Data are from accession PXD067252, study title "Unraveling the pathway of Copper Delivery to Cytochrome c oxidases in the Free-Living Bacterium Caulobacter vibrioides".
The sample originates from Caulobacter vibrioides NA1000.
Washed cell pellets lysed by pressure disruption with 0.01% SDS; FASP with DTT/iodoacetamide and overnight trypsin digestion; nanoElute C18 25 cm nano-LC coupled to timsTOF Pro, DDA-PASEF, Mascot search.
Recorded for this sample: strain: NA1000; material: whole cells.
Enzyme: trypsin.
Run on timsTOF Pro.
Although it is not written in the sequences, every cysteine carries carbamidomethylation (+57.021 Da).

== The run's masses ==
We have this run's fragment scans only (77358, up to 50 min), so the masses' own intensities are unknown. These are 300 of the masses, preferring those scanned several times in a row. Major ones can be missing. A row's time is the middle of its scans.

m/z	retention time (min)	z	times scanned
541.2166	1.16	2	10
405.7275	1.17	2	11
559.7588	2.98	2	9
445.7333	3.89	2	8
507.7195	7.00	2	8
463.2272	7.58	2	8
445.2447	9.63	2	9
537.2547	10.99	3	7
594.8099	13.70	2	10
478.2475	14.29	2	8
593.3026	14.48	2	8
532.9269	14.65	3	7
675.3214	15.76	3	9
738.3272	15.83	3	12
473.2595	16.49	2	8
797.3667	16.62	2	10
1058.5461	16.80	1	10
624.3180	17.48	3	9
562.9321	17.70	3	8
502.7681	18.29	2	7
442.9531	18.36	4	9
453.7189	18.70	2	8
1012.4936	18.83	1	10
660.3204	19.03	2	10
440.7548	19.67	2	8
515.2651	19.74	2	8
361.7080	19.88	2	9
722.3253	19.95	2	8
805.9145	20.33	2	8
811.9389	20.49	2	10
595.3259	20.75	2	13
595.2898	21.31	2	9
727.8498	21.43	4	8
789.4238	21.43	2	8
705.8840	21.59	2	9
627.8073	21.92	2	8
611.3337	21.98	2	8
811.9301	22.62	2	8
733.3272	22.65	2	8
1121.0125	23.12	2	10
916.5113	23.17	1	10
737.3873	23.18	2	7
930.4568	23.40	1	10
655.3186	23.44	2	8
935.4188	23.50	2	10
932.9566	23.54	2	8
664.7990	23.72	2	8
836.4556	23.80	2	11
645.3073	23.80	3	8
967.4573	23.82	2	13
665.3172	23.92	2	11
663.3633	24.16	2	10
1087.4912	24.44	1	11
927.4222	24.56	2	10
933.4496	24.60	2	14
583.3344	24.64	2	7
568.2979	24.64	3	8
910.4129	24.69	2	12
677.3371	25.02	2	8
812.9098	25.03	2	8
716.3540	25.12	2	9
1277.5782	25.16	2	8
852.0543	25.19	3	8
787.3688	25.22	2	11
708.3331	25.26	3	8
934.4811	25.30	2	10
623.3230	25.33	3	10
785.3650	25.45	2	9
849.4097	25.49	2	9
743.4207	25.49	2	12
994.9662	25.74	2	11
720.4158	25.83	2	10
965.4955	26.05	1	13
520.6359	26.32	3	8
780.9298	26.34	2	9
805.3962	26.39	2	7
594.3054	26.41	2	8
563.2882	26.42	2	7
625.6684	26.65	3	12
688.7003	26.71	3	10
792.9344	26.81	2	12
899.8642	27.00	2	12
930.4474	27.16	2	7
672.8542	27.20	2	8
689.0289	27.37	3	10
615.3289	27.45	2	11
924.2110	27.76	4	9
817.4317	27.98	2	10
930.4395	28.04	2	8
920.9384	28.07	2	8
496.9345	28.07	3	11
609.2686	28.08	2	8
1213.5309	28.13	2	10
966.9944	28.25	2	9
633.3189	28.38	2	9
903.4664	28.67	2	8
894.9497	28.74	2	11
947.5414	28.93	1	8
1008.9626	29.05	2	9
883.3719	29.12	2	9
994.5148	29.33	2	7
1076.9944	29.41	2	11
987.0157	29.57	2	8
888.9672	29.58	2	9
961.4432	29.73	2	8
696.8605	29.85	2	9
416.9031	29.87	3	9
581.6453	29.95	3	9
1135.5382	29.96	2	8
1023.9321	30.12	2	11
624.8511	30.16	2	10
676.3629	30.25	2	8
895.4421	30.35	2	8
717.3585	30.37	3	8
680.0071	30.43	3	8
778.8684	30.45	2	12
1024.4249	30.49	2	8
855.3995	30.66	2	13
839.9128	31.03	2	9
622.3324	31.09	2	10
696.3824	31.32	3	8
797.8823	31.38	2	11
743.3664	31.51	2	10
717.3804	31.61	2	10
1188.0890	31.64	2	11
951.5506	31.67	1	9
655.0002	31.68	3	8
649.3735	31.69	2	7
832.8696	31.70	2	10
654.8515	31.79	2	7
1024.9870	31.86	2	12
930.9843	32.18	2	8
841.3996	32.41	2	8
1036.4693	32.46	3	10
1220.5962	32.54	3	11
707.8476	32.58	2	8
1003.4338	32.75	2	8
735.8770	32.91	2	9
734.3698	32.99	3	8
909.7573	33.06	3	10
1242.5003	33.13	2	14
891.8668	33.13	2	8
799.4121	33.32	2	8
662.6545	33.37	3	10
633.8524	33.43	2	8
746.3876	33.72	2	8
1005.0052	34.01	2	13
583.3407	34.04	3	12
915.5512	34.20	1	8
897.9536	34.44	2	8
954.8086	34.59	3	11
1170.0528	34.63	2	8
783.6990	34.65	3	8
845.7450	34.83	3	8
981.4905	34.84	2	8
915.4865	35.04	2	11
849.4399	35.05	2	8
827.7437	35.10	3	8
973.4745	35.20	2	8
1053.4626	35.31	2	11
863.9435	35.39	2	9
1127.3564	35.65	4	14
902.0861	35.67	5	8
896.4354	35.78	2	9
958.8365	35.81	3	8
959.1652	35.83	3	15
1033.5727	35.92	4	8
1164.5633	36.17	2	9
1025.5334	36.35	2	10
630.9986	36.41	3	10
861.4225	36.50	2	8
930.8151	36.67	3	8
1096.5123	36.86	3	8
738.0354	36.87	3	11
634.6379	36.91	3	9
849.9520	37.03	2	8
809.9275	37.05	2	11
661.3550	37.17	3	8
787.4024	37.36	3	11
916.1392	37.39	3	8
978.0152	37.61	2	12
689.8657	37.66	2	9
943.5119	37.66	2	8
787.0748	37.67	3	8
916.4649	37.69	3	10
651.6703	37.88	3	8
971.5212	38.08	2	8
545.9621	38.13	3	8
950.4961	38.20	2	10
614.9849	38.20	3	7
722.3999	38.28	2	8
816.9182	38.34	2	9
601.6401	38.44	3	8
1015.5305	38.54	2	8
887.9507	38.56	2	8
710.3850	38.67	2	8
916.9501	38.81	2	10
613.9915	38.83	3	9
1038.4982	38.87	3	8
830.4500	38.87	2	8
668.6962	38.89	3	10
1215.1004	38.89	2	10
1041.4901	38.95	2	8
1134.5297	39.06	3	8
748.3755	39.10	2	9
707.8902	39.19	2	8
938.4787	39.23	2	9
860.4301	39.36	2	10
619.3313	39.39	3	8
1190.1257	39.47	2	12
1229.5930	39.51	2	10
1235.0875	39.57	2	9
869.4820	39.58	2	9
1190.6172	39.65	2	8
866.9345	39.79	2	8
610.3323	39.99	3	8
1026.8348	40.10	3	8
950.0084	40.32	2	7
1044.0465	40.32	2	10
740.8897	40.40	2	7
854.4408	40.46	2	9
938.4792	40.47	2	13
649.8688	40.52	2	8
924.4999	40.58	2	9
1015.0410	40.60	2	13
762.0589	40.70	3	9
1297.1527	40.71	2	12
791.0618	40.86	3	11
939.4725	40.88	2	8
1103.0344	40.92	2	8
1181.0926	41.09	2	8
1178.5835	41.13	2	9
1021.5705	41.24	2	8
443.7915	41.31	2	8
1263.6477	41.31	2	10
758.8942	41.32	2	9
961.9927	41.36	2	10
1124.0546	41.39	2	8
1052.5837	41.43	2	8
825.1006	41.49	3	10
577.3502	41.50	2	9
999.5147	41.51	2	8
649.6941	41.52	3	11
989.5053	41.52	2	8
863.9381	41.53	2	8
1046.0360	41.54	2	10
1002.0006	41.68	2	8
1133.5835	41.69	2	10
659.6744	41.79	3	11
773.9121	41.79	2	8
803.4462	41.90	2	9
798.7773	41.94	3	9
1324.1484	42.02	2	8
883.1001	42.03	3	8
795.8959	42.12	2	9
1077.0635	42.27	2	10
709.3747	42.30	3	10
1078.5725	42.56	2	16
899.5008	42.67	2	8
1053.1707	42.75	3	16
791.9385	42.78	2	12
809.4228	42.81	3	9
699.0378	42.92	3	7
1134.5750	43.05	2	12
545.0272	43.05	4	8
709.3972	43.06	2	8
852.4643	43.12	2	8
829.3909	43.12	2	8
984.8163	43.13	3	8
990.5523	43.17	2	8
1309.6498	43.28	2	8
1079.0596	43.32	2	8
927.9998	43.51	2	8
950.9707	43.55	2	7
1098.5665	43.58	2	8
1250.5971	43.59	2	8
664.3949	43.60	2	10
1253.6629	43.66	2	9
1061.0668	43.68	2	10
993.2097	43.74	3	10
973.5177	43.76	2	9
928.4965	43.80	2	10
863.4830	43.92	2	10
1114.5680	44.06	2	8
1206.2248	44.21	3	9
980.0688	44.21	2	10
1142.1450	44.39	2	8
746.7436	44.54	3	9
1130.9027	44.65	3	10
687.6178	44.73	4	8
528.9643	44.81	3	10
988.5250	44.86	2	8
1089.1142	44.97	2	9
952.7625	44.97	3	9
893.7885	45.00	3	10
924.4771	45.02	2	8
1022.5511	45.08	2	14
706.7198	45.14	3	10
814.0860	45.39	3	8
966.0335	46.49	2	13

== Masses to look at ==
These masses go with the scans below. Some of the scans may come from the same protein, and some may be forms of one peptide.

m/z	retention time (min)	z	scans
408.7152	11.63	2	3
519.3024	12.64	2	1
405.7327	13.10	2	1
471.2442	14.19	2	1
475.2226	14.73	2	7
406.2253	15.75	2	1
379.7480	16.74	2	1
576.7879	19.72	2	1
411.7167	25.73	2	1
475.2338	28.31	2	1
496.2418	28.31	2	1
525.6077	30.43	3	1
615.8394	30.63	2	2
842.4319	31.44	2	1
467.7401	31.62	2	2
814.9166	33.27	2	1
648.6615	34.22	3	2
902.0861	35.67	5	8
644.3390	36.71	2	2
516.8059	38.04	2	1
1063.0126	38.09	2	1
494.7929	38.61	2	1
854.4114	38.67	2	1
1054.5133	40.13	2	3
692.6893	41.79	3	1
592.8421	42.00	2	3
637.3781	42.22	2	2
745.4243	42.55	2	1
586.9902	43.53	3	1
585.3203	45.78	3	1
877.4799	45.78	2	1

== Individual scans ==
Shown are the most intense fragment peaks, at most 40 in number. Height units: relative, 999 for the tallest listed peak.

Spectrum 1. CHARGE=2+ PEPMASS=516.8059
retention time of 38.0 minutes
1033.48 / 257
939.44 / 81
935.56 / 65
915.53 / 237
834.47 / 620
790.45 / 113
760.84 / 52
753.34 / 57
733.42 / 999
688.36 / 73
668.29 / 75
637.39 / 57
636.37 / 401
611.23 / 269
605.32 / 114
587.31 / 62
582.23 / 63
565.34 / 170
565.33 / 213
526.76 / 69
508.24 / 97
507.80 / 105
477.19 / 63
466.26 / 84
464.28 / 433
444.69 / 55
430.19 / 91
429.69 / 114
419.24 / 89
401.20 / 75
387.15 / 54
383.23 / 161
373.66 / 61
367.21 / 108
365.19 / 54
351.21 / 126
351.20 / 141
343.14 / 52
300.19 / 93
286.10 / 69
Interpretation: VVTPATLFGK (near certain)
Annotated peaks: 733.42 = y7; 834.47 = y8; 464.28 = y4; 636.37 = y6; 915.53 = y9-H2O; 565.33 = y5; 383.23 = int. PATL; 351.20 = y3; 367.21 = y7++; 507.80 = p-H2O++; 300.19 = b3; 587.31 = int. PATLFG

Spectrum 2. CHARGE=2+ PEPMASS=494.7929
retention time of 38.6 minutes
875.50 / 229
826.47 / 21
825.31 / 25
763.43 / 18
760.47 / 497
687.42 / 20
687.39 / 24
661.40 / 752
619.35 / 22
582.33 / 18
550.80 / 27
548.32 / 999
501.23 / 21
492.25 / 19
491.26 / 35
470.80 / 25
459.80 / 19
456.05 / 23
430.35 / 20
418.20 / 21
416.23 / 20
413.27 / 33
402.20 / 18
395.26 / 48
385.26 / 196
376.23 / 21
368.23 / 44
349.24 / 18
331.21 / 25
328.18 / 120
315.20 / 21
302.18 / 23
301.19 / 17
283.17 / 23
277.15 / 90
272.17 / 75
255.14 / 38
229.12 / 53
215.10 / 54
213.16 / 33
Interpretation: IDVTTGRVK (likely)
Annotated peaks: 661.40 = y6; 760.47 = y7; 875.50 = y8; 385.26 = y3-NH3; 328.18 = b3; 272.17 = y5-NH3++; 215.10 = int. DV; 229.12 = b2; 331.21 = y6++; 416.23 = int. TTGR

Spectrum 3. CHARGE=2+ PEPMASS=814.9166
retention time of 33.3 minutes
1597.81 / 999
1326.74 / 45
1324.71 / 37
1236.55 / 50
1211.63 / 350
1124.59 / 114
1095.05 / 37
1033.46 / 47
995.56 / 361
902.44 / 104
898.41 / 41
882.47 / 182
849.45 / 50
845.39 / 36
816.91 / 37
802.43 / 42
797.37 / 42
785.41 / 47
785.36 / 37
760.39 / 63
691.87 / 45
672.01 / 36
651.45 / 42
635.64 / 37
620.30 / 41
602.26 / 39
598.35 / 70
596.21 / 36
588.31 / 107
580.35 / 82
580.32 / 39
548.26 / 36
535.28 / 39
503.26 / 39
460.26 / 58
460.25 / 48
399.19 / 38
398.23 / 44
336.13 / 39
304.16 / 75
Interpretation: VGAVASLEQDAQGVER (very likely)
Annotated peaks: 588.31 = y5; 902.44 = y8; 580.35 = b7-H2O; 304.16 = y2; 598.35 = b7; 460.25 = y4; 398.23 = b5

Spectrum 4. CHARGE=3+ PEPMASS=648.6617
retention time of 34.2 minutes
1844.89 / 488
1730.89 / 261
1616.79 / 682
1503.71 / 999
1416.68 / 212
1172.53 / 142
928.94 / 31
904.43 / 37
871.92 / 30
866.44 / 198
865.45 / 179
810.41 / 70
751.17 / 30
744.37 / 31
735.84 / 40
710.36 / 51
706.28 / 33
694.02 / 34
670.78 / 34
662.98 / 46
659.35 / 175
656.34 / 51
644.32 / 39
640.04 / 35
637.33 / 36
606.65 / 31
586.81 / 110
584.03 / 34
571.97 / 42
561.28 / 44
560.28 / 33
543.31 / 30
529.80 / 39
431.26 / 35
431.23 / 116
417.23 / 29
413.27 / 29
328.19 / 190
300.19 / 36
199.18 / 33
Interpretation: VDLLSEDDREIVEGQAR (near certain)
Annotated peaks: 1503.71 = y13; 1616.79 = y14; 1844.89 = y16; 1416.68 = y12; 328.19 = b3; 865.45 = y15++; 659.35 = y6; 1172.53 = b10; 431.23 = y4; 586.81 = y10++; 644.32 = y11++; 300.19 = a3; 560.28 = y5

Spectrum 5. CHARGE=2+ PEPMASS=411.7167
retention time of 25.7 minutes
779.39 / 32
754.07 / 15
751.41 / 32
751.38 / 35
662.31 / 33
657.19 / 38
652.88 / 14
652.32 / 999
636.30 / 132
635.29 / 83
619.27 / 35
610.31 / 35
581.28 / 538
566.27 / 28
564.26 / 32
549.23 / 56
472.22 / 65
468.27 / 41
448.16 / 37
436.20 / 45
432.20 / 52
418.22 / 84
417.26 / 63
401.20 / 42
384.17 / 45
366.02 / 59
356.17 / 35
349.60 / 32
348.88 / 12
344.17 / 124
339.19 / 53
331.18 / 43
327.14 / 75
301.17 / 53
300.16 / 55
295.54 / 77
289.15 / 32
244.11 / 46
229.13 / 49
Interpretation: AVAYGWR (near certain)
Annotated peaks: 652.32 = y5; 581.28 = y4; 344.17 = y2-NH3; 418.22 = y3; 635.29 = y5-NH3; 244.11 = int. GW; 401.20 = y3-NH3; 751.38 = y6; 564.26 = y4-NH3

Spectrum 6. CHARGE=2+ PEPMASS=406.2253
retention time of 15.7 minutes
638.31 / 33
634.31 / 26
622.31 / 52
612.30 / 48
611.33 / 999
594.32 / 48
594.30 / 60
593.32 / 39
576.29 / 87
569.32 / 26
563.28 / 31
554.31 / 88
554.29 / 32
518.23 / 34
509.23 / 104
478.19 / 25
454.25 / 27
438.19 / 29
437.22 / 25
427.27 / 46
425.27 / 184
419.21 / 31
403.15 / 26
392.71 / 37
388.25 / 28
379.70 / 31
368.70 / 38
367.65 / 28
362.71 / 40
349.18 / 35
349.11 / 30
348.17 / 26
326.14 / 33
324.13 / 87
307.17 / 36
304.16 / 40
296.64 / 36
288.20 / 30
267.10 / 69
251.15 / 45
Interpretation: SIGEHLR (near certain)
Annotated peaks: 611.33 = y5; 425.27 = y3; 554.31 = y4; 324.13 = int. GEH; 594.30 = y5-NH3; 251.15 = int. HL; 362.71 = y6++; 593.32 = y5-H2O; 288.20 = y2; 437.22 = int. IGEH

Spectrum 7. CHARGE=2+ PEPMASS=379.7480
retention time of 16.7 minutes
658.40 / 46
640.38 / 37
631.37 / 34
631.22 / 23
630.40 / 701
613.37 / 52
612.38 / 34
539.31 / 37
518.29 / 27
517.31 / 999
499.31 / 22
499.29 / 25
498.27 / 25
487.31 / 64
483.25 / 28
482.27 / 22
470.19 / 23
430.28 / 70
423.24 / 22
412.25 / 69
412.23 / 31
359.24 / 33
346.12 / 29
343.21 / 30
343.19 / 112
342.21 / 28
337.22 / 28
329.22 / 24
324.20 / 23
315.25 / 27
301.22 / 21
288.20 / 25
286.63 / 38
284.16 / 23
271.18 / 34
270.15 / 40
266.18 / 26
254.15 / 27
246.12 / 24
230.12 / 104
Interpretation: KLSAALR (near certain)
Annotated peaks: 517.31 = y5; 630.40 = y6; 343.19 = int. LSAA; 230.12 = int. SAA; 430.28 = y4; 613.37 = y6-NH3; 612.38 = y6-H2O; 359.24 = y3; 342.21 = y3-NH3; 288.20 = y2; 499.29 = y5-H2O; 329.22 = b3; 301.22 = a3

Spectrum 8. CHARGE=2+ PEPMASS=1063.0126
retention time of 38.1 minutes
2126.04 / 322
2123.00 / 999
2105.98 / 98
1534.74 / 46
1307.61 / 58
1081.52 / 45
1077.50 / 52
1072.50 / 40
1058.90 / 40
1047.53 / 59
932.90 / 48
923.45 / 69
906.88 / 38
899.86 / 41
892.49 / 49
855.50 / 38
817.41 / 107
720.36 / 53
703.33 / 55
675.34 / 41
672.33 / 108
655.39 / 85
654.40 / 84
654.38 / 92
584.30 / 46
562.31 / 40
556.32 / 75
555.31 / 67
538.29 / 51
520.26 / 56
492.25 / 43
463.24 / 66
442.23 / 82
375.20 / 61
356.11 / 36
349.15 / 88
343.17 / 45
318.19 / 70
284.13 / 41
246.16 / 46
Interpretation: NDLVIVVTYCQM[+15.9949]PAEEAR with an M+1 precursor (likely)
Annotated peaks: 672.33 = y6; 654.38 = b6; 442.23 = b4; 555.31 = b5; 375.20 = y3; 538.29 = b5-NH3; 343.17 = b3

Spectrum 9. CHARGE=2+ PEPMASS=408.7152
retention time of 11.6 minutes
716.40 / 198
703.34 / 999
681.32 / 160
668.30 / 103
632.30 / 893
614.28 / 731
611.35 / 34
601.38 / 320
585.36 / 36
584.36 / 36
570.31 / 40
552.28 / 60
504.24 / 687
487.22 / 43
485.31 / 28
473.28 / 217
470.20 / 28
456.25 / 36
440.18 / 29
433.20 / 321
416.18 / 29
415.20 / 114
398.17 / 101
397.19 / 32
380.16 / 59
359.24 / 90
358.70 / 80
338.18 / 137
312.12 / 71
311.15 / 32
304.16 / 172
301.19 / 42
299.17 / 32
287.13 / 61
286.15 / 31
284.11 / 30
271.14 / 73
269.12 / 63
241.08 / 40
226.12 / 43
Interpretation: LAQAEER (near certain)
Annotated peaks: 703.34 = y6; 632.30 = y5; 504.24 = y4; 433.20 = y3; 304.16 = y2; 415.20 = y3-H2O; 271.14 = int. AQA; 287.13 = y2-NH3; 487.22 = y4-NH3; 286.15 = y2-H2O; 416.18 = y3-NH3
Probably co-isolated: VDKNAIR/2 at m/z 408.24, with 359.24 = y3; 473.28 = y4; 601.38 = y5; 716.40 = y6

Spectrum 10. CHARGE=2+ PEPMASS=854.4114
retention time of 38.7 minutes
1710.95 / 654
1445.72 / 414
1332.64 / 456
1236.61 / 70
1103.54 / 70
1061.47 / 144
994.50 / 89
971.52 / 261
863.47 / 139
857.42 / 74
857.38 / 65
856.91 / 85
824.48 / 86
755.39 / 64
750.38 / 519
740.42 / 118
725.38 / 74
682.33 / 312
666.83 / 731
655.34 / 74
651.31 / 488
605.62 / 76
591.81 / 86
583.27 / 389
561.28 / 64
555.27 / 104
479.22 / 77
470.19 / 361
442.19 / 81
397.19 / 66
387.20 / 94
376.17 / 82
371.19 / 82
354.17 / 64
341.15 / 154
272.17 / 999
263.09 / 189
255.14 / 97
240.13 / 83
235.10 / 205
Interpretation: MMLPDQEIVTYDPR (near certain)
Annotated peaks: 272.17 = y2; 666.83 = y11++; 750.38 = y6; 651.31 = y5; 1332.64 = y11; 1445.72 = y12; 583.27 = int. PDQEI; 470.19 = int. PDQE; 682.33 = int. PDQEIV; 235.10 = a2; 263.09 = b2; 341.15 = int. PDQ; 863.47 = y7; 255.14 = y2-NH3; 387.20 = y3; 371.19 = int. QEI; 376.17 = b3; 1103.54 = y9-NH3

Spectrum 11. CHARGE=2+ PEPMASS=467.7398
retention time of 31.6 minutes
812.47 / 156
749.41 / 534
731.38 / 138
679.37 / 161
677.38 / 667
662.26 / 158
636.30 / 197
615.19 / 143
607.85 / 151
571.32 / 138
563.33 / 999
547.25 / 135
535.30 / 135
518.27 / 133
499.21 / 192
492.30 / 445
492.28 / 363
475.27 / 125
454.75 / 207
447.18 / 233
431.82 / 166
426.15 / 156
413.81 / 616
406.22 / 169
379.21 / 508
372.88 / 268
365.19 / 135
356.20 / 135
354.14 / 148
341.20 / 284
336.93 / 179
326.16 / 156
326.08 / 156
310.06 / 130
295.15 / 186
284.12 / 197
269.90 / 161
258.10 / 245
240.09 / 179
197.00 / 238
Interpretation: DAANALFGR (near certain)
Annotated peaks: 563.33 = y5; 677.38 = y6; 379.21 = y3; 492.30 = y4; 258.10 = b3; 240.09 = b3-H2O; 426.15 = b5-NH3; 354.14 = b4-H2O; 731.38 = y7-NH3; 475.27 = y4-NH3

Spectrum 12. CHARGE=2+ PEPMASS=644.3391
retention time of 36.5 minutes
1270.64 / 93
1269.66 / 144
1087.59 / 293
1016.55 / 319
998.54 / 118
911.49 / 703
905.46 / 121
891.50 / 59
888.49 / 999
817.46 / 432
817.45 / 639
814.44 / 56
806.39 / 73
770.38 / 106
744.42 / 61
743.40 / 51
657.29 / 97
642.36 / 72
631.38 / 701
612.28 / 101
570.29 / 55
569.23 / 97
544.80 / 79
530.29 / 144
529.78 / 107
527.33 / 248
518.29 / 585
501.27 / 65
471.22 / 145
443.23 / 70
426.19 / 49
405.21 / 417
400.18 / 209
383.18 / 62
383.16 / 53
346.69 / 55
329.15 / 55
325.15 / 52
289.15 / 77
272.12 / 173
Interpretation: AEAQAWLLTER (near certain)
Annotated peaks: 888.49 = y7; 631.38 = y5; 817.45 = y6; 518.29 = y4; 405.21 = y3; 1016.55 = y8; 1087.59 = y9; 400.18 = b4; 272.12 = b3; 471.22 = b5; 998.54 = y8-H2O; 770.38 = b7; 657.29 = b6; 443.23 = a5; 501.27 = y4-NH3; 329.15 = int. EAQ; 383.16 = b4-NH3

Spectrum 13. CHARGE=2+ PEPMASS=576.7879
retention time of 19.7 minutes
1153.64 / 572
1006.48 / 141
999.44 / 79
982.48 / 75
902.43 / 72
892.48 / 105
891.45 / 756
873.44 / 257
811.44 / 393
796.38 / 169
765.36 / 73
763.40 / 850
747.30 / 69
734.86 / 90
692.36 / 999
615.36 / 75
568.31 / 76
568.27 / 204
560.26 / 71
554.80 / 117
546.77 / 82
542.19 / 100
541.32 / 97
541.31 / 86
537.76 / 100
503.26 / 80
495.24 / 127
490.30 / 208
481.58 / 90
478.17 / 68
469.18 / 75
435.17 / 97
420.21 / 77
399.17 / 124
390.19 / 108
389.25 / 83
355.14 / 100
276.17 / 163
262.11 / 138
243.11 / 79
Interpretation: FNQADSTITR (near certain)
Annotated peaks: 692.36 = y6; 763.40 = y7; 891.45 = y8; 873.44 = y8-H2O; 490.30 = y4; 568.27 = p-NH3++; 276.17 = y2; 262.11 = b2; 389.25 = y3; 503.26 = y9++; 243.11 = int. NQ; 747.30 = b7-NH3

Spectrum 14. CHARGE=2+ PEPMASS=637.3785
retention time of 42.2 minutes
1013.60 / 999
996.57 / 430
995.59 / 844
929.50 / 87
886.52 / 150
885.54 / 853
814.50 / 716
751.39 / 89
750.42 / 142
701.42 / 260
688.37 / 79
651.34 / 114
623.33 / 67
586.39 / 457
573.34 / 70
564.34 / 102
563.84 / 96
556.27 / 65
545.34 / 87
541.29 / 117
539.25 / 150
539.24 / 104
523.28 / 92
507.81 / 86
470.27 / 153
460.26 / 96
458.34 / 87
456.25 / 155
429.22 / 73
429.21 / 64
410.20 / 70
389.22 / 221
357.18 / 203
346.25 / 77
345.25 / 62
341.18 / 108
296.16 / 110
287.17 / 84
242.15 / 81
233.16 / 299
Interpretation: FLQALDQLVVK (near certain)
Annotated peaks: 1013.60 = y9; 885.54 = y8; 995.59 = y9-H2O; 814.50 = y7; 586.39 = y5; 996.57 = y9-NH3; 233.16 = a2; 701.42 = y6; 389.22 = b3; 357.18 = int. LDQ; 456.25 = int. DQLV; 564.34 = y10++ iso1; 460.26 = b4; 563.84 = y10++; 458.34 = y4; 929.50 = b8; 545.34 = a5; 242.15 = int. LQ; 688.37 = b6; 573.34 = b5; 345.25 = y3

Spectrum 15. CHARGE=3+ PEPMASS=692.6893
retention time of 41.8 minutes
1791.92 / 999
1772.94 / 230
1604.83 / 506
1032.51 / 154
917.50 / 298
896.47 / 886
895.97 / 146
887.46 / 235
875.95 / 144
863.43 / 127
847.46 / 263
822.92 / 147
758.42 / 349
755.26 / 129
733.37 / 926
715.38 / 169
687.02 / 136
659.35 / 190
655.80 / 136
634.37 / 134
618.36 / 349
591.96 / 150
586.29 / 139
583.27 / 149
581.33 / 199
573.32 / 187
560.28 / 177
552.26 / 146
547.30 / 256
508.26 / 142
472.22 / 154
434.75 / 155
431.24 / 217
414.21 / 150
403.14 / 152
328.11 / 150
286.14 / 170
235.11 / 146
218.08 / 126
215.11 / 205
Interpretation: DGLWTTEKLDALDALGTEK (very likely)
Annotated peaks: 733.37 = y7; 1604.83 = y15; 917.50 = y9; 547.30 = y5; 887.46 = y16-NH3++; 1772.94 = y16-H2O; 286.14 = b3; 472.22 = b4; 1032.51 = y10; 895.97 = y16++; 687.02 = p-NH3+++

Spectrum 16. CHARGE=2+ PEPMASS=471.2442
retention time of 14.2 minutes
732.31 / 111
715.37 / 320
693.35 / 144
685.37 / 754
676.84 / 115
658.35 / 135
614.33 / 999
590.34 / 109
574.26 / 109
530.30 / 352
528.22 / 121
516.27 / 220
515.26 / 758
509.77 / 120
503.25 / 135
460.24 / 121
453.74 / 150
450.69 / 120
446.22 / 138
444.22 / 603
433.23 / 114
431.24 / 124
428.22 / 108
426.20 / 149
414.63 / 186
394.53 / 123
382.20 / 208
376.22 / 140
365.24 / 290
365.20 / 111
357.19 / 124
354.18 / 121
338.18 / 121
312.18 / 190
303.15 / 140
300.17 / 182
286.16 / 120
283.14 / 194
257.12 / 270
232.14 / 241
Interpretation: AGGAAVAPN[+0.9840]GR (near certain)
Annotated peaks: 614.33 = y6; 515.26 = y5; 685.37 = y7; 444.22 = y4; 257.12 = b4; 232.14 = y2

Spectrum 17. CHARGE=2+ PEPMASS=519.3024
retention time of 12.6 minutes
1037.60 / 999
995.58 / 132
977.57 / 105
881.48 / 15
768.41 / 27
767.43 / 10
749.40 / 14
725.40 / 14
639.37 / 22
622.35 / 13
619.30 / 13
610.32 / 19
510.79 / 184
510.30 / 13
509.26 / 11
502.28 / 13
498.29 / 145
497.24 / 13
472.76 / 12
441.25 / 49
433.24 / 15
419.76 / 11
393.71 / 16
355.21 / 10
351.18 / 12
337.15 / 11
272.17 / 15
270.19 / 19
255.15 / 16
Interpretation: LREPNRPR (near certain)
Annotated peaks: 1037.60 = p; 510.79 = p-NH3++; 768.41 = y6; 639.37 = y5; 270.19 = b2; 610.32 = b5; 255.15 = y2-NH3; 272.17 = y2; 749.40 = b6-NH3; 622.35 = y5-NH3; 510.30 = p-H2O++

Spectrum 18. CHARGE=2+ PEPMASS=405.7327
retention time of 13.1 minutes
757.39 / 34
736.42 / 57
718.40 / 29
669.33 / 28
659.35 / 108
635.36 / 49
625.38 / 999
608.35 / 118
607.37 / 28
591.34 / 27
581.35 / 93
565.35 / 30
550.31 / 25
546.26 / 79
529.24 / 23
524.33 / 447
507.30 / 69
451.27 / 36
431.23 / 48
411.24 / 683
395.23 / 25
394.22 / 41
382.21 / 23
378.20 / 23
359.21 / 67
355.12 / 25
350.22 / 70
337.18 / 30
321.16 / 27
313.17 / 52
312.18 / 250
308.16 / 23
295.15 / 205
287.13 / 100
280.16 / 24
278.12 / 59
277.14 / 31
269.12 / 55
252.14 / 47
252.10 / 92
Interpretation: GQTLVHR (near certain)
Annotated peaks: 625.38 = y5; 411.24 = y3; 524.33 = y4; 312.18 = y2; 295.15 = y2-NH3; 608.35 = y5-NH3; 287.13 = b3; 350.22 = int. LVH; 507.30 = y4-NH3; 269.12 = b3-H2O; 394.22 = y3-NH3; 451.27 = int. TLVH; 607.37 = y5-H2O

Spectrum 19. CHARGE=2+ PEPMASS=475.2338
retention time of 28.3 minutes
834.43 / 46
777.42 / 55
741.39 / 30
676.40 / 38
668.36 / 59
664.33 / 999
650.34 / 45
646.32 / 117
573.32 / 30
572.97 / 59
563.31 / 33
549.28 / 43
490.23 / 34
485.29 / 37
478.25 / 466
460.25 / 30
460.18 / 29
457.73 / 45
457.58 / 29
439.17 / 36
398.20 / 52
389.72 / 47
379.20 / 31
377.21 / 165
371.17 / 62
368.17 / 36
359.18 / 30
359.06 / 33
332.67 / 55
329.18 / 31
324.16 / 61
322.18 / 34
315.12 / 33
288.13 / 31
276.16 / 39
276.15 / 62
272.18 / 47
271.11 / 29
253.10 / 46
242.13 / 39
Interpretation: DGLWTTEK (near certain)
Annotated peaks: 664.33 = y5; 478.25 = y4; 377.21 = y3; 646.32 = y5-H2O; 324.16 = y5-NH3++; 332.67 = y5++; 777.42 = y6; 834.43 = y7; 276.16 = y2; 288.13 = int. WT

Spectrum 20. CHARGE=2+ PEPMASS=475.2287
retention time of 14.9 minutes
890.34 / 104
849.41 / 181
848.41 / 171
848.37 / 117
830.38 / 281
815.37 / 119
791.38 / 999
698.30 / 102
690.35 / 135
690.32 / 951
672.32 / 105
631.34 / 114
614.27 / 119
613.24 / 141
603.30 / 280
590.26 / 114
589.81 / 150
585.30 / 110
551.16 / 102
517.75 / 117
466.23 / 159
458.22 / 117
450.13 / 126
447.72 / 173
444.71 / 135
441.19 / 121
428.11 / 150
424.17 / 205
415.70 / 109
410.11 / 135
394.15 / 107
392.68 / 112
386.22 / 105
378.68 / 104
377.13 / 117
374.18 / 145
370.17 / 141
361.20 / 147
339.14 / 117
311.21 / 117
Interpretation: TGTSQNWR (near certain)
Annotated peaks: 791.38 = y6; 690.32 = y5; 830.38 = y7-H2O; 603.30 = y4; 848.41 = y7; 466.23 = p-H2O++; 361.20 = y2; 458.22 = y3-NH3; 415.70 = y7-H2O++; 672.32 = y5-H2O

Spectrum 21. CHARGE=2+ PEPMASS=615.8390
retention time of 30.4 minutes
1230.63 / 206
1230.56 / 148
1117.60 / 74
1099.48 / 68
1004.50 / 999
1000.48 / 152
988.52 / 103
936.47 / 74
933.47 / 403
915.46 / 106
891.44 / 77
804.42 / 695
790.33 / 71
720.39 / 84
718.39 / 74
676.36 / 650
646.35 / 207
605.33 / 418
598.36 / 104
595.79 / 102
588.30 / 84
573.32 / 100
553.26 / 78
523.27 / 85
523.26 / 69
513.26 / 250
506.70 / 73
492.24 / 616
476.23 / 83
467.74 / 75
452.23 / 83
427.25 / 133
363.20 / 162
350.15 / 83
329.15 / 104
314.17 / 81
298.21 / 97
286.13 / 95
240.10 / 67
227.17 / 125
Interpretation: LLAEQALETSR (near certain)
Annotated peaks: 1004.50 = y9; 804.42 = y7; 676.36 = y6; 492.24 = y4; 605.33 = y5; 933.47 = y8; 363.20 = y3; 427.25 = b4; 227.17 = b2; 915.46 = y8-H2O; 298.21 = b3; 588.30 = y5-NH3; 314.17 = int. LAE; 1117.60 = y10

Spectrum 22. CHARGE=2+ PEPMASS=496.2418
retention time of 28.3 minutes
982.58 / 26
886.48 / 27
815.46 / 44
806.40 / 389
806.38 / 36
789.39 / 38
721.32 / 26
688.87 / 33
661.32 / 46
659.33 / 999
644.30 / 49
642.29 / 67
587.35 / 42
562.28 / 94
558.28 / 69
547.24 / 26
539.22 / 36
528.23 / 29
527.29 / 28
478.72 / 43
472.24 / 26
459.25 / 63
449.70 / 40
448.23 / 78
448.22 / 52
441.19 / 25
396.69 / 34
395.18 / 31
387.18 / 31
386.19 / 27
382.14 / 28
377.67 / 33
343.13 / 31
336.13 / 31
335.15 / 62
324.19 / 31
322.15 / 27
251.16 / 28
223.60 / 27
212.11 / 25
Interpretation: none found

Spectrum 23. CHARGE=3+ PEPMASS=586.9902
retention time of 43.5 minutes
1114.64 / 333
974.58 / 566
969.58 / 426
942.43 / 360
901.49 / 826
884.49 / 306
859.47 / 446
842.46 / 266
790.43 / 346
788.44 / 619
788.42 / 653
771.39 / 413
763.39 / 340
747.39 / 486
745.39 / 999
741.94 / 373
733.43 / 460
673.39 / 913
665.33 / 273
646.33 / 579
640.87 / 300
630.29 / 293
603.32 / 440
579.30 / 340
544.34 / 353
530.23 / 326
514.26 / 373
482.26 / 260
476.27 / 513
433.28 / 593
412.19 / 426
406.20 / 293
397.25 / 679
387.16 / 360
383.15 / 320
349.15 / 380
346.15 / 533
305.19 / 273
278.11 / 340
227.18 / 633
Interpretation: NYAPTVVLLDEGNLIK (near certain)
Annotated peaks: 745.39 = b7; 673.39 = y6; 901.49 = y8; 397.25 = int. PTVV; 788.42 = y7; 646.33 = b6; 771.39 = y7-NH3; 349.15 = b3; 544.34 = y5; 278.11 = b2; 530.23 = b5-NH3

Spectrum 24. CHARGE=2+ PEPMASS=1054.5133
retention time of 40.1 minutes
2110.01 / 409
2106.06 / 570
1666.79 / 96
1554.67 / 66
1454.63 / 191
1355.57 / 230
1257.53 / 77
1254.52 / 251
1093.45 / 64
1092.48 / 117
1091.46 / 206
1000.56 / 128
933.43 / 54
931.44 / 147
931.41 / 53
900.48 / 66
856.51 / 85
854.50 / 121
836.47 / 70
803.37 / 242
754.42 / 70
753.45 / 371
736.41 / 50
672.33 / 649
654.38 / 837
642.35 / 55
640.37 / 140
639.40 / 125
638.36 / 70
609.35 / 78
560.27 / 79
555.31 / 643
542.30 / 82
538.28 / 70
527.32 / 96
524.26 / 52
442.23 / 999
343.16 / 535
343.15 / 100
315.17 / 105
Interpretation: NDLVIVVTYCQMPAEEAR (near certain)
Annotated peaks: 442.23 = b4; 654.38 = b6; 672.33 = y6; 555.31 = b5; 343.16 = b3; 753.45 = b7; 1254.52 = y10; 803.37 = y7; 1355.57 = y11; 1091.46 = y9; 1454.63 = y12; 931.44 = y8; 854.50 = b8; 315.17 = a3; 1666.79 = y14; 538.28 = b5-NH3; 736.41 = b7-NH3

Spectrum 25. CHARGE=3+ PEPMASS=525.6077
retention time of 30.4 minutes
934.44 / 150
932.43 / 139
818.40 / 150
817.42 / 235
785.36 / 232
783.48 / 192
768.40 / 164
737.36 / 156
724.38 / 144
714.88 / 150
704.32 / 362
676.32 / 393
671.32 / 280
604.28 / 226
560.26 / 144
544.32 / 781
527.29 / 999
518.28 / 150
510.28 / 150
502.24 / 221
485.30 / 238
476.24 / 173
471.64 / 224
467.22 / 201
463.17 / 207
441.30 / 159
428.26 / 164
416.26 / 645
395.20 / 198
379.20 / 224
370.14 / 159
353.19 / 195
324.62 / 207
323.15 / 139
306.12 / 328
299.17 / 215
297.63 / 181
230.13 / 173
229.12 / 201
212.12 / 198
Interpretation: FYQHGAIDVQGIAR (very likely)
Annotated peaks: 527.29 = y5-NH3; 544.32 = y5; 416.26 = y4; 676.32 = a6; 704.32 = b6; 299.17 = int. QGI; 323.15 = int. QHG; 932.43 = b8

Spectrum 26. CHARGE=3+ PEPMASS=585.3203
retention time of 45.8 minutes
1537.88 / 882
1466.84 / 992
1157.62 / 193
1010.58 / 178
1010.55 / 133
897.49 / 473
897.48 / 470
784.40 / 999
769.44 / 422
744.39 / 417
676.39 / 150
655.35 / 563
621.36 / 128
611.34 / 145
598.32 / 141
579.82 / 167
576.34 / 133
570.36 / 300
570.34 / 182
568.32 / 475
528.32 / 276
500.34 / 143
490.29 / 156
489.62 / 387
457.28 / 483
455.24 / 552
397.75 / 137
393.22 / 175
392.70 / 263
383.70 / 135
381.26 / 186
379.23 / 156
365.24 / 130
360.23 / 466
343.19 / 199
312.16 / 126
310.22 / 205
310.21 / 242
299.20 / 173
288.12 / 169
Interpretation: SEAPLVFILESLNHGK (near certain)
Annotated peaks: 784.40 = y7; 1466.84 = y13; 1537.88 = y14; 655.35 = y6; 455.24 = y4; 457.28 = int. PLVF; 568.32 = y5; 897.48 = y8; 360.23 = int. LVF; 769.44 = y14++; 744.39 = b7; 489.62 = y13+++; 570.36 = int. PLVFI; 392.70 = y7++; 310.21 = int. PLV; 1157.62 = y10; 1010.58 = y9; 288.12 = b3; 676.39 = y12-H2O++; 383.70 = y7-H2O++

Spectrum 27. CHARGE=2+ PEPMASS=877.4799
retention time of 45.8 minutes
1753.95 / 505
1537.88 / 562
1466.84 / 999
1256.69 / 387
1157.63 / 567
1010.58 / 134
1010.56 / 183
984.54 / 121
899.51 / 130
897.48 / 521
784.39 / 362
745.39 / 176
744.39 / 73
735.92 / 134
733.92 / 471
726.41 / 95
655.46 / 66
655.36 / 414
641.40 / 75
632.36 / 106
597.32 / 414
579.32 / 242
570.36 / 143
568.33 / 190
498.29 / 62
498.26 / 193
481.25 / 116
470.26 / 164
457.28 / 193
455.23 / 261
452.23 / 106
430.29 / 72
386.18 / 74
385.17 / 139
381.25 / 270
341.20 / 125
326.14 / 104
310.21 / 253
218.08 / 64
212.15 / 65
Same neutral mass as scan 26, at another charge and at about the same time. Recurring here: scan 26's y5, y6, y7, y8, y9, y10, y13 and y14.
Interpretation: SEAPLVFILESLNHGK (near certain)
Annotated peaks: 1466.84 = y13; 1157.63 = y10; 1537.88 = y14; 897.48 = y8; 1753.95 = p; 733.92 = y13++; 655.36 = y6; 597.32 = b6; 1256.69 = y11; 784.39 = y7; 381.25 = int. APLV; 455.23 = y4; 310.21 = int. PLV; 579.32 = y10++; 457.28 = int. PLVF; 498.26 = b5; 568.33 = y5; 1010.56 = y9; 470.26 = a5; 385.17 = b4; 341.20 = y3; 452.23 = int. SLNH; 744.39 = b7

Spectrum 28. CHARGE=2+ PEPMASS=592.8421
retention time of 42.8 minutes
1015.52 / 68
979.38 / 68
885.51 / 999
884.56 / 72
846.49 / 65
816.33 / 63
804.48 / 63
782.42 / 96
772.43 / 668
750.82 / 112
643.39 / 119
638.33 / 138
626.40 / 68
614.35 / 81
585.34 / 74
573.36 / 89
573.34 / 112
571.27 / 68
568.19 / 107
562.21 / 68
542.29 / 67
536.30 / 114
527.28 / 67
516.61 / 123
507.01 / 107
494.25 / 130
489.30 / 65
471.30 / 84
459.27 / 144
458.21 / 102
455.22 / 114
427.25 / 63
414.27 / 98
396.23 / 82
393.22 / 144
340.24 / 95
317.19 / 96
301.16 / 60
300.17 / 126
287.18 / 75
Interpretation: LWIEAIAAAAR (near certain)
Annotated peaks: 885.51 = y9; 772.43 = y8; 459.27 = y5; 300.17 = b2; 643.39 = y7; 536.30 = y10++; 317.19 = y3; 542.29 = b4; 427.25 = int. IEAI

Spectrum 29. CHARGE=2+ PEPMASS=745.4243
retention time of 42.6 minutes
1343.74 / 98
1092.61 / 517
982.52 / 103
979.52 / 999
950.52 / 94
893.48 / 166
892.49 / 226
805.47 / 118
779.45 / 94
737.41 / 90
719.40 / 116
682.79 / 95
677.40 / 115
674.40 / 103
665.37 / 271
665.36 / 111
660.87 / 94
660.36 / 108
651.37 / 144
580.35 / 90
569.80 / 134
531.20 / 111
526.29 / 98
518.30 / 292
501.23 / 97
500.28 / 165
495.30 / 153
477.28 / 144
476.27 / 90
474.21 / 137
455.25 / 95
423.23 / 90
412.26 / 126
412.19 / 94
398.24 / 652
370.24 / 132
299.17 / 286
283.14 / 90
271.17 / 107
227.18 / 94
Interpretation: IGQVLSNLFSNAVK (near certain)
Annotated peaks: 979.52 = y9; 398.24 = b4; 1092.61 = y10; 518.30 = y5; 299.17 = b3; 892.49 = y8; 500.28 = y5-H2O; 651.37 = y12-H2O++; 665.36 = y6; 660.36 = y12++; 271.17 = a3; 1343.74 = b13; 580.35 = b6-H2O

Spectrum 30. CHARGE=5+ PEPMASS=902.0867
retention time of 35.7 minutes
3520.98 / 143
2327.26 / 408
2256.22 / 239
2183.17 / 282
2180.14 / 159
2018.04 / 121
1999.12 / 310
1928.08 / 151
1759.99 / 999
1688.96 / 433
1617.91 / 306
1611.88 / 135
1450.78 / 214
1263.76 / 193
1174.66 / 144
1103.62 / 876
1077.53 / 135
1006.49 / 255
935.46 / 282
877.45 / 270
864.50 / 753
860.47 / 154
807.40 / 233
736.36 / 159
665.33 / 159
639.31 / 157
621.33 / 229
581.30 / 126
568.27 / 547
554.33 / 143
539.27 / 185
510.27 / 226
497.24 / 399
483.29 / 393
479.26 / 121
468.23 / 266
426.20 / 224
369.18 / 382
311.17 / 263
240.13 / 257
Interpretation: none found

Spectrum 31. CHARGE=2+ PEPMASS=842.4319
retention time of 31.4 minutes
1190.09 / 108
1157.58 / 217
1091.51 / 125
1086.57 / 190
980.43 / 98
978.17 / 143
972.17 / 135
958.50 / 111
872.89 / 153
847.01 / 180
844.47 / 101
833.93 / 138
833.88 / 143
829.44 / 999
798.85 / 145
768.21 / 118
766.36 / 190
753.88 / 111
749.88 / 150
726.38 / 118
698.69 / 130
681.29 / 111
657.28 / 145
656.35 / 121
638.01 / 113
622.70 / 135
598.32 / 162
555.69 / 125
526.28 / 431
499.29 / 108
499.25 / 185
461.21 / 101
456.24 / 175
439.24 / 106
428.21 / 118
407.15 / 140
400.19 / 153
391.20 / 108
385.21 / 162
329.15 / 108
Interpretation: VVDAAAAQEPLIDSER (very likely)
Annotated peaks: 829.44 = y7; 1157.58 = y10; 456.24 = b5; 385.21 = b4; 598.32 = b7; 400.19 = int. AAQE; 833.93 = p-NH3++; 726.38 = b8; 958.50 = y8; 329.15 = int. AQE; 391.20 = y3

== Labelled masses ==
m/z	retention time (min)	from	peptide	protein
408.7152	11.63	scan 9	LAQAEER	DNA recombination protein RmuC homolog (A0A0H3C465)
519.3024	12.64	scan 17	LREPNRPR	Amino acid transporter (A0A0H3C3Q5)
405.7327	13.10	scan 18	GQTLVHR	Conserved hypothetical secreted protein (A0A0H3CD68)
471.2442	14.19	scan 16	AGGAAVAPN[+0.9840]GR	CCNA_01273
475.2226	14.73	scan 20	TGTSQNWR	pbpC
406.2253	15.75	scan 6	SIGEHLR	CCNA_01273
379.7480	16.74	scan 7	KLSAALR	DNA recombination protein RmuC homolog (A0A0H3C465)
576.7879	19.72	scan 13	FNQADSTITR	Sensory/regulatory protein RpfC (A0A0H3CD08)
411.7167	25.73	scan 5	AVAYGWR	DNA recombination protein RmuC homolog (A0A0H3C465)
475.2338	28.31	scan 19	DGLWTTEK	Inosine-uridine nucleoside N-ribohydrolase (A0A0H3C7Y5)
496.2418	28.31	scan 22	not assigned	-
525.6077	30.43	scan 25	FYQHGAIDVQGIAR	pbpC
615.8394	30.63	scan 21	LLAEQALETSR	Sensory/regulatory protein RpfC (A0A0H3CD08)
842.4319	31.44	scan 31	VVDAAAAQEPLIDSER	Acylamino-acid-releasing enzyme (A0A0H3CD46)
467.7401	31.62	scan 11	DAANALFGR	Small coiled-coil domain protein (A0A0H3CC79)
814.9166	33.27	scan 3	VGAVASLEQDAQGVER	Acylamino-acid-releasing enzyme (A0A0H3CD46)
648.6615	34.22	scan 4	VDLLSEDDREIVEGQAR	hflX
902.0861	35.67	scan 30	not assigned	-
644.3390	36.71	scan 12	AEAQAWLLTER	DNA recombination protein RmuC homolog (A0A0H3C465)
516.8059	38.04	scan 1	VVTPATLFGK	hflX
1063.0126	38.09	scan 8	NDLVIVVTYCQM[+15.9949]PAEEAR with an M+1 precursor (uncertain)	panD, if the peptide is right
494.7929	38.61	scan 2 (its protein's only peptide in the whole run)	IDVTTGRVK (uncertain)	Glutamine cyclotransferase (A0A258CWP2), if the peptide is right (rests on one peptide)
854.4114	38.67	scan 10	MMLPDQEIVTYDPR	Lipopolysaccharide biosynthesis protein (A0A0H3C6B7)
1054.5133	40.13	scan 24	NDLVIVVTYCQMPAEEAR	panD
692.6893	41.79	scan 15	DGLWTTEKLDALDALGTEK	Inosine-uridine nucleoside N-ribohydrolase (A0A0H3C7Y5)
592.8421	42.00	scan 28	LWIEAIAAAAR	TetR-family transcriptional regulator (A0A0H3CDK4)
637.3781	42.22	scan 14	FLQALDQLVVK	CCNA_01273
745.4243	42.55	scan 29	IGQVLSNLFSNAVK	Sensory/regulatory protein RpfC (A0A0H3CD08)
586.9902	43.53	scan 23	NYAPTVVLLDEGNLIK	panD
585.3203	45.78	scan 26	SEAPLVFILESLNHGK	Amino acid transporter (A0A0H3C3Q5)
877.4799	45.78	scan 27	SEAPLVFILESLNHGK	Amino acid transporter (A0A0H3C3Q5)

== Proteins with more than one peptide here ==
- Scans 1 and 4: 2 peptides of GTPase HflX (hflX, A0A0H3C7H6). These scans cover residues 66-75 and 338-354 of its 446 residues.
- Scans 3 and 31: 2 peptides of Acylamino-acid-releasing enzyme (CCNA_02793, A0A0H3CD46). These scans cover residues 502-517 and 638-653 of its 828 residues.
- Scans 5, 7, 9 and 12: 4 peptides of DNA recombination protein RmuC homolog (CCNA_00272, A0A0H3C465). These scans cover residues 35-52, 153-159 and 317-323 of its 429 residues.
- Scans 6, 14 and 16: 3 peptides of UPF0178 protein CCNA_01273 (CCNA_01273, B8H4A1). These scans cover residues 85-95, 110-116 and 136-146 of its 153 residues.
- Scans 13, 21 and 29: 3 peptides of Sensory/regulatory protein RpfC (CCNA_02752, A0A0H3CD08). These scans cover residues 182-192, 437-450 and 497-506 of its 690 residues.
- Scans 15 and 19: 2 peptides of Inosine-uridine nucleoside N-ribohydrolase (CCNA_02005, A0A0H3C7Y5). These scans cover residues 195-213 of its 319 residues.
- Scans 17, 26 and 27: 2 peptides of Amino acid transporter (CCNA_00435, A0A0H3C3Q5). These scans cover residues 303-318 and 416-423 of its 483 residues.
- Scans 20 and 25: 2 peptides of Multimodular transpeptidase-transglycosylase PbpC (pbpC, A0A0H3CES2). These scans cover residues 175-188 and 618-625 of its 733 residues.
- Scans 23 and 24: 2 peptides of Aspartate 1-decarboxylase (panD, B8GYS2). These scans cover residues 82-115 of its 118 residues. Scan 8 may belong here too.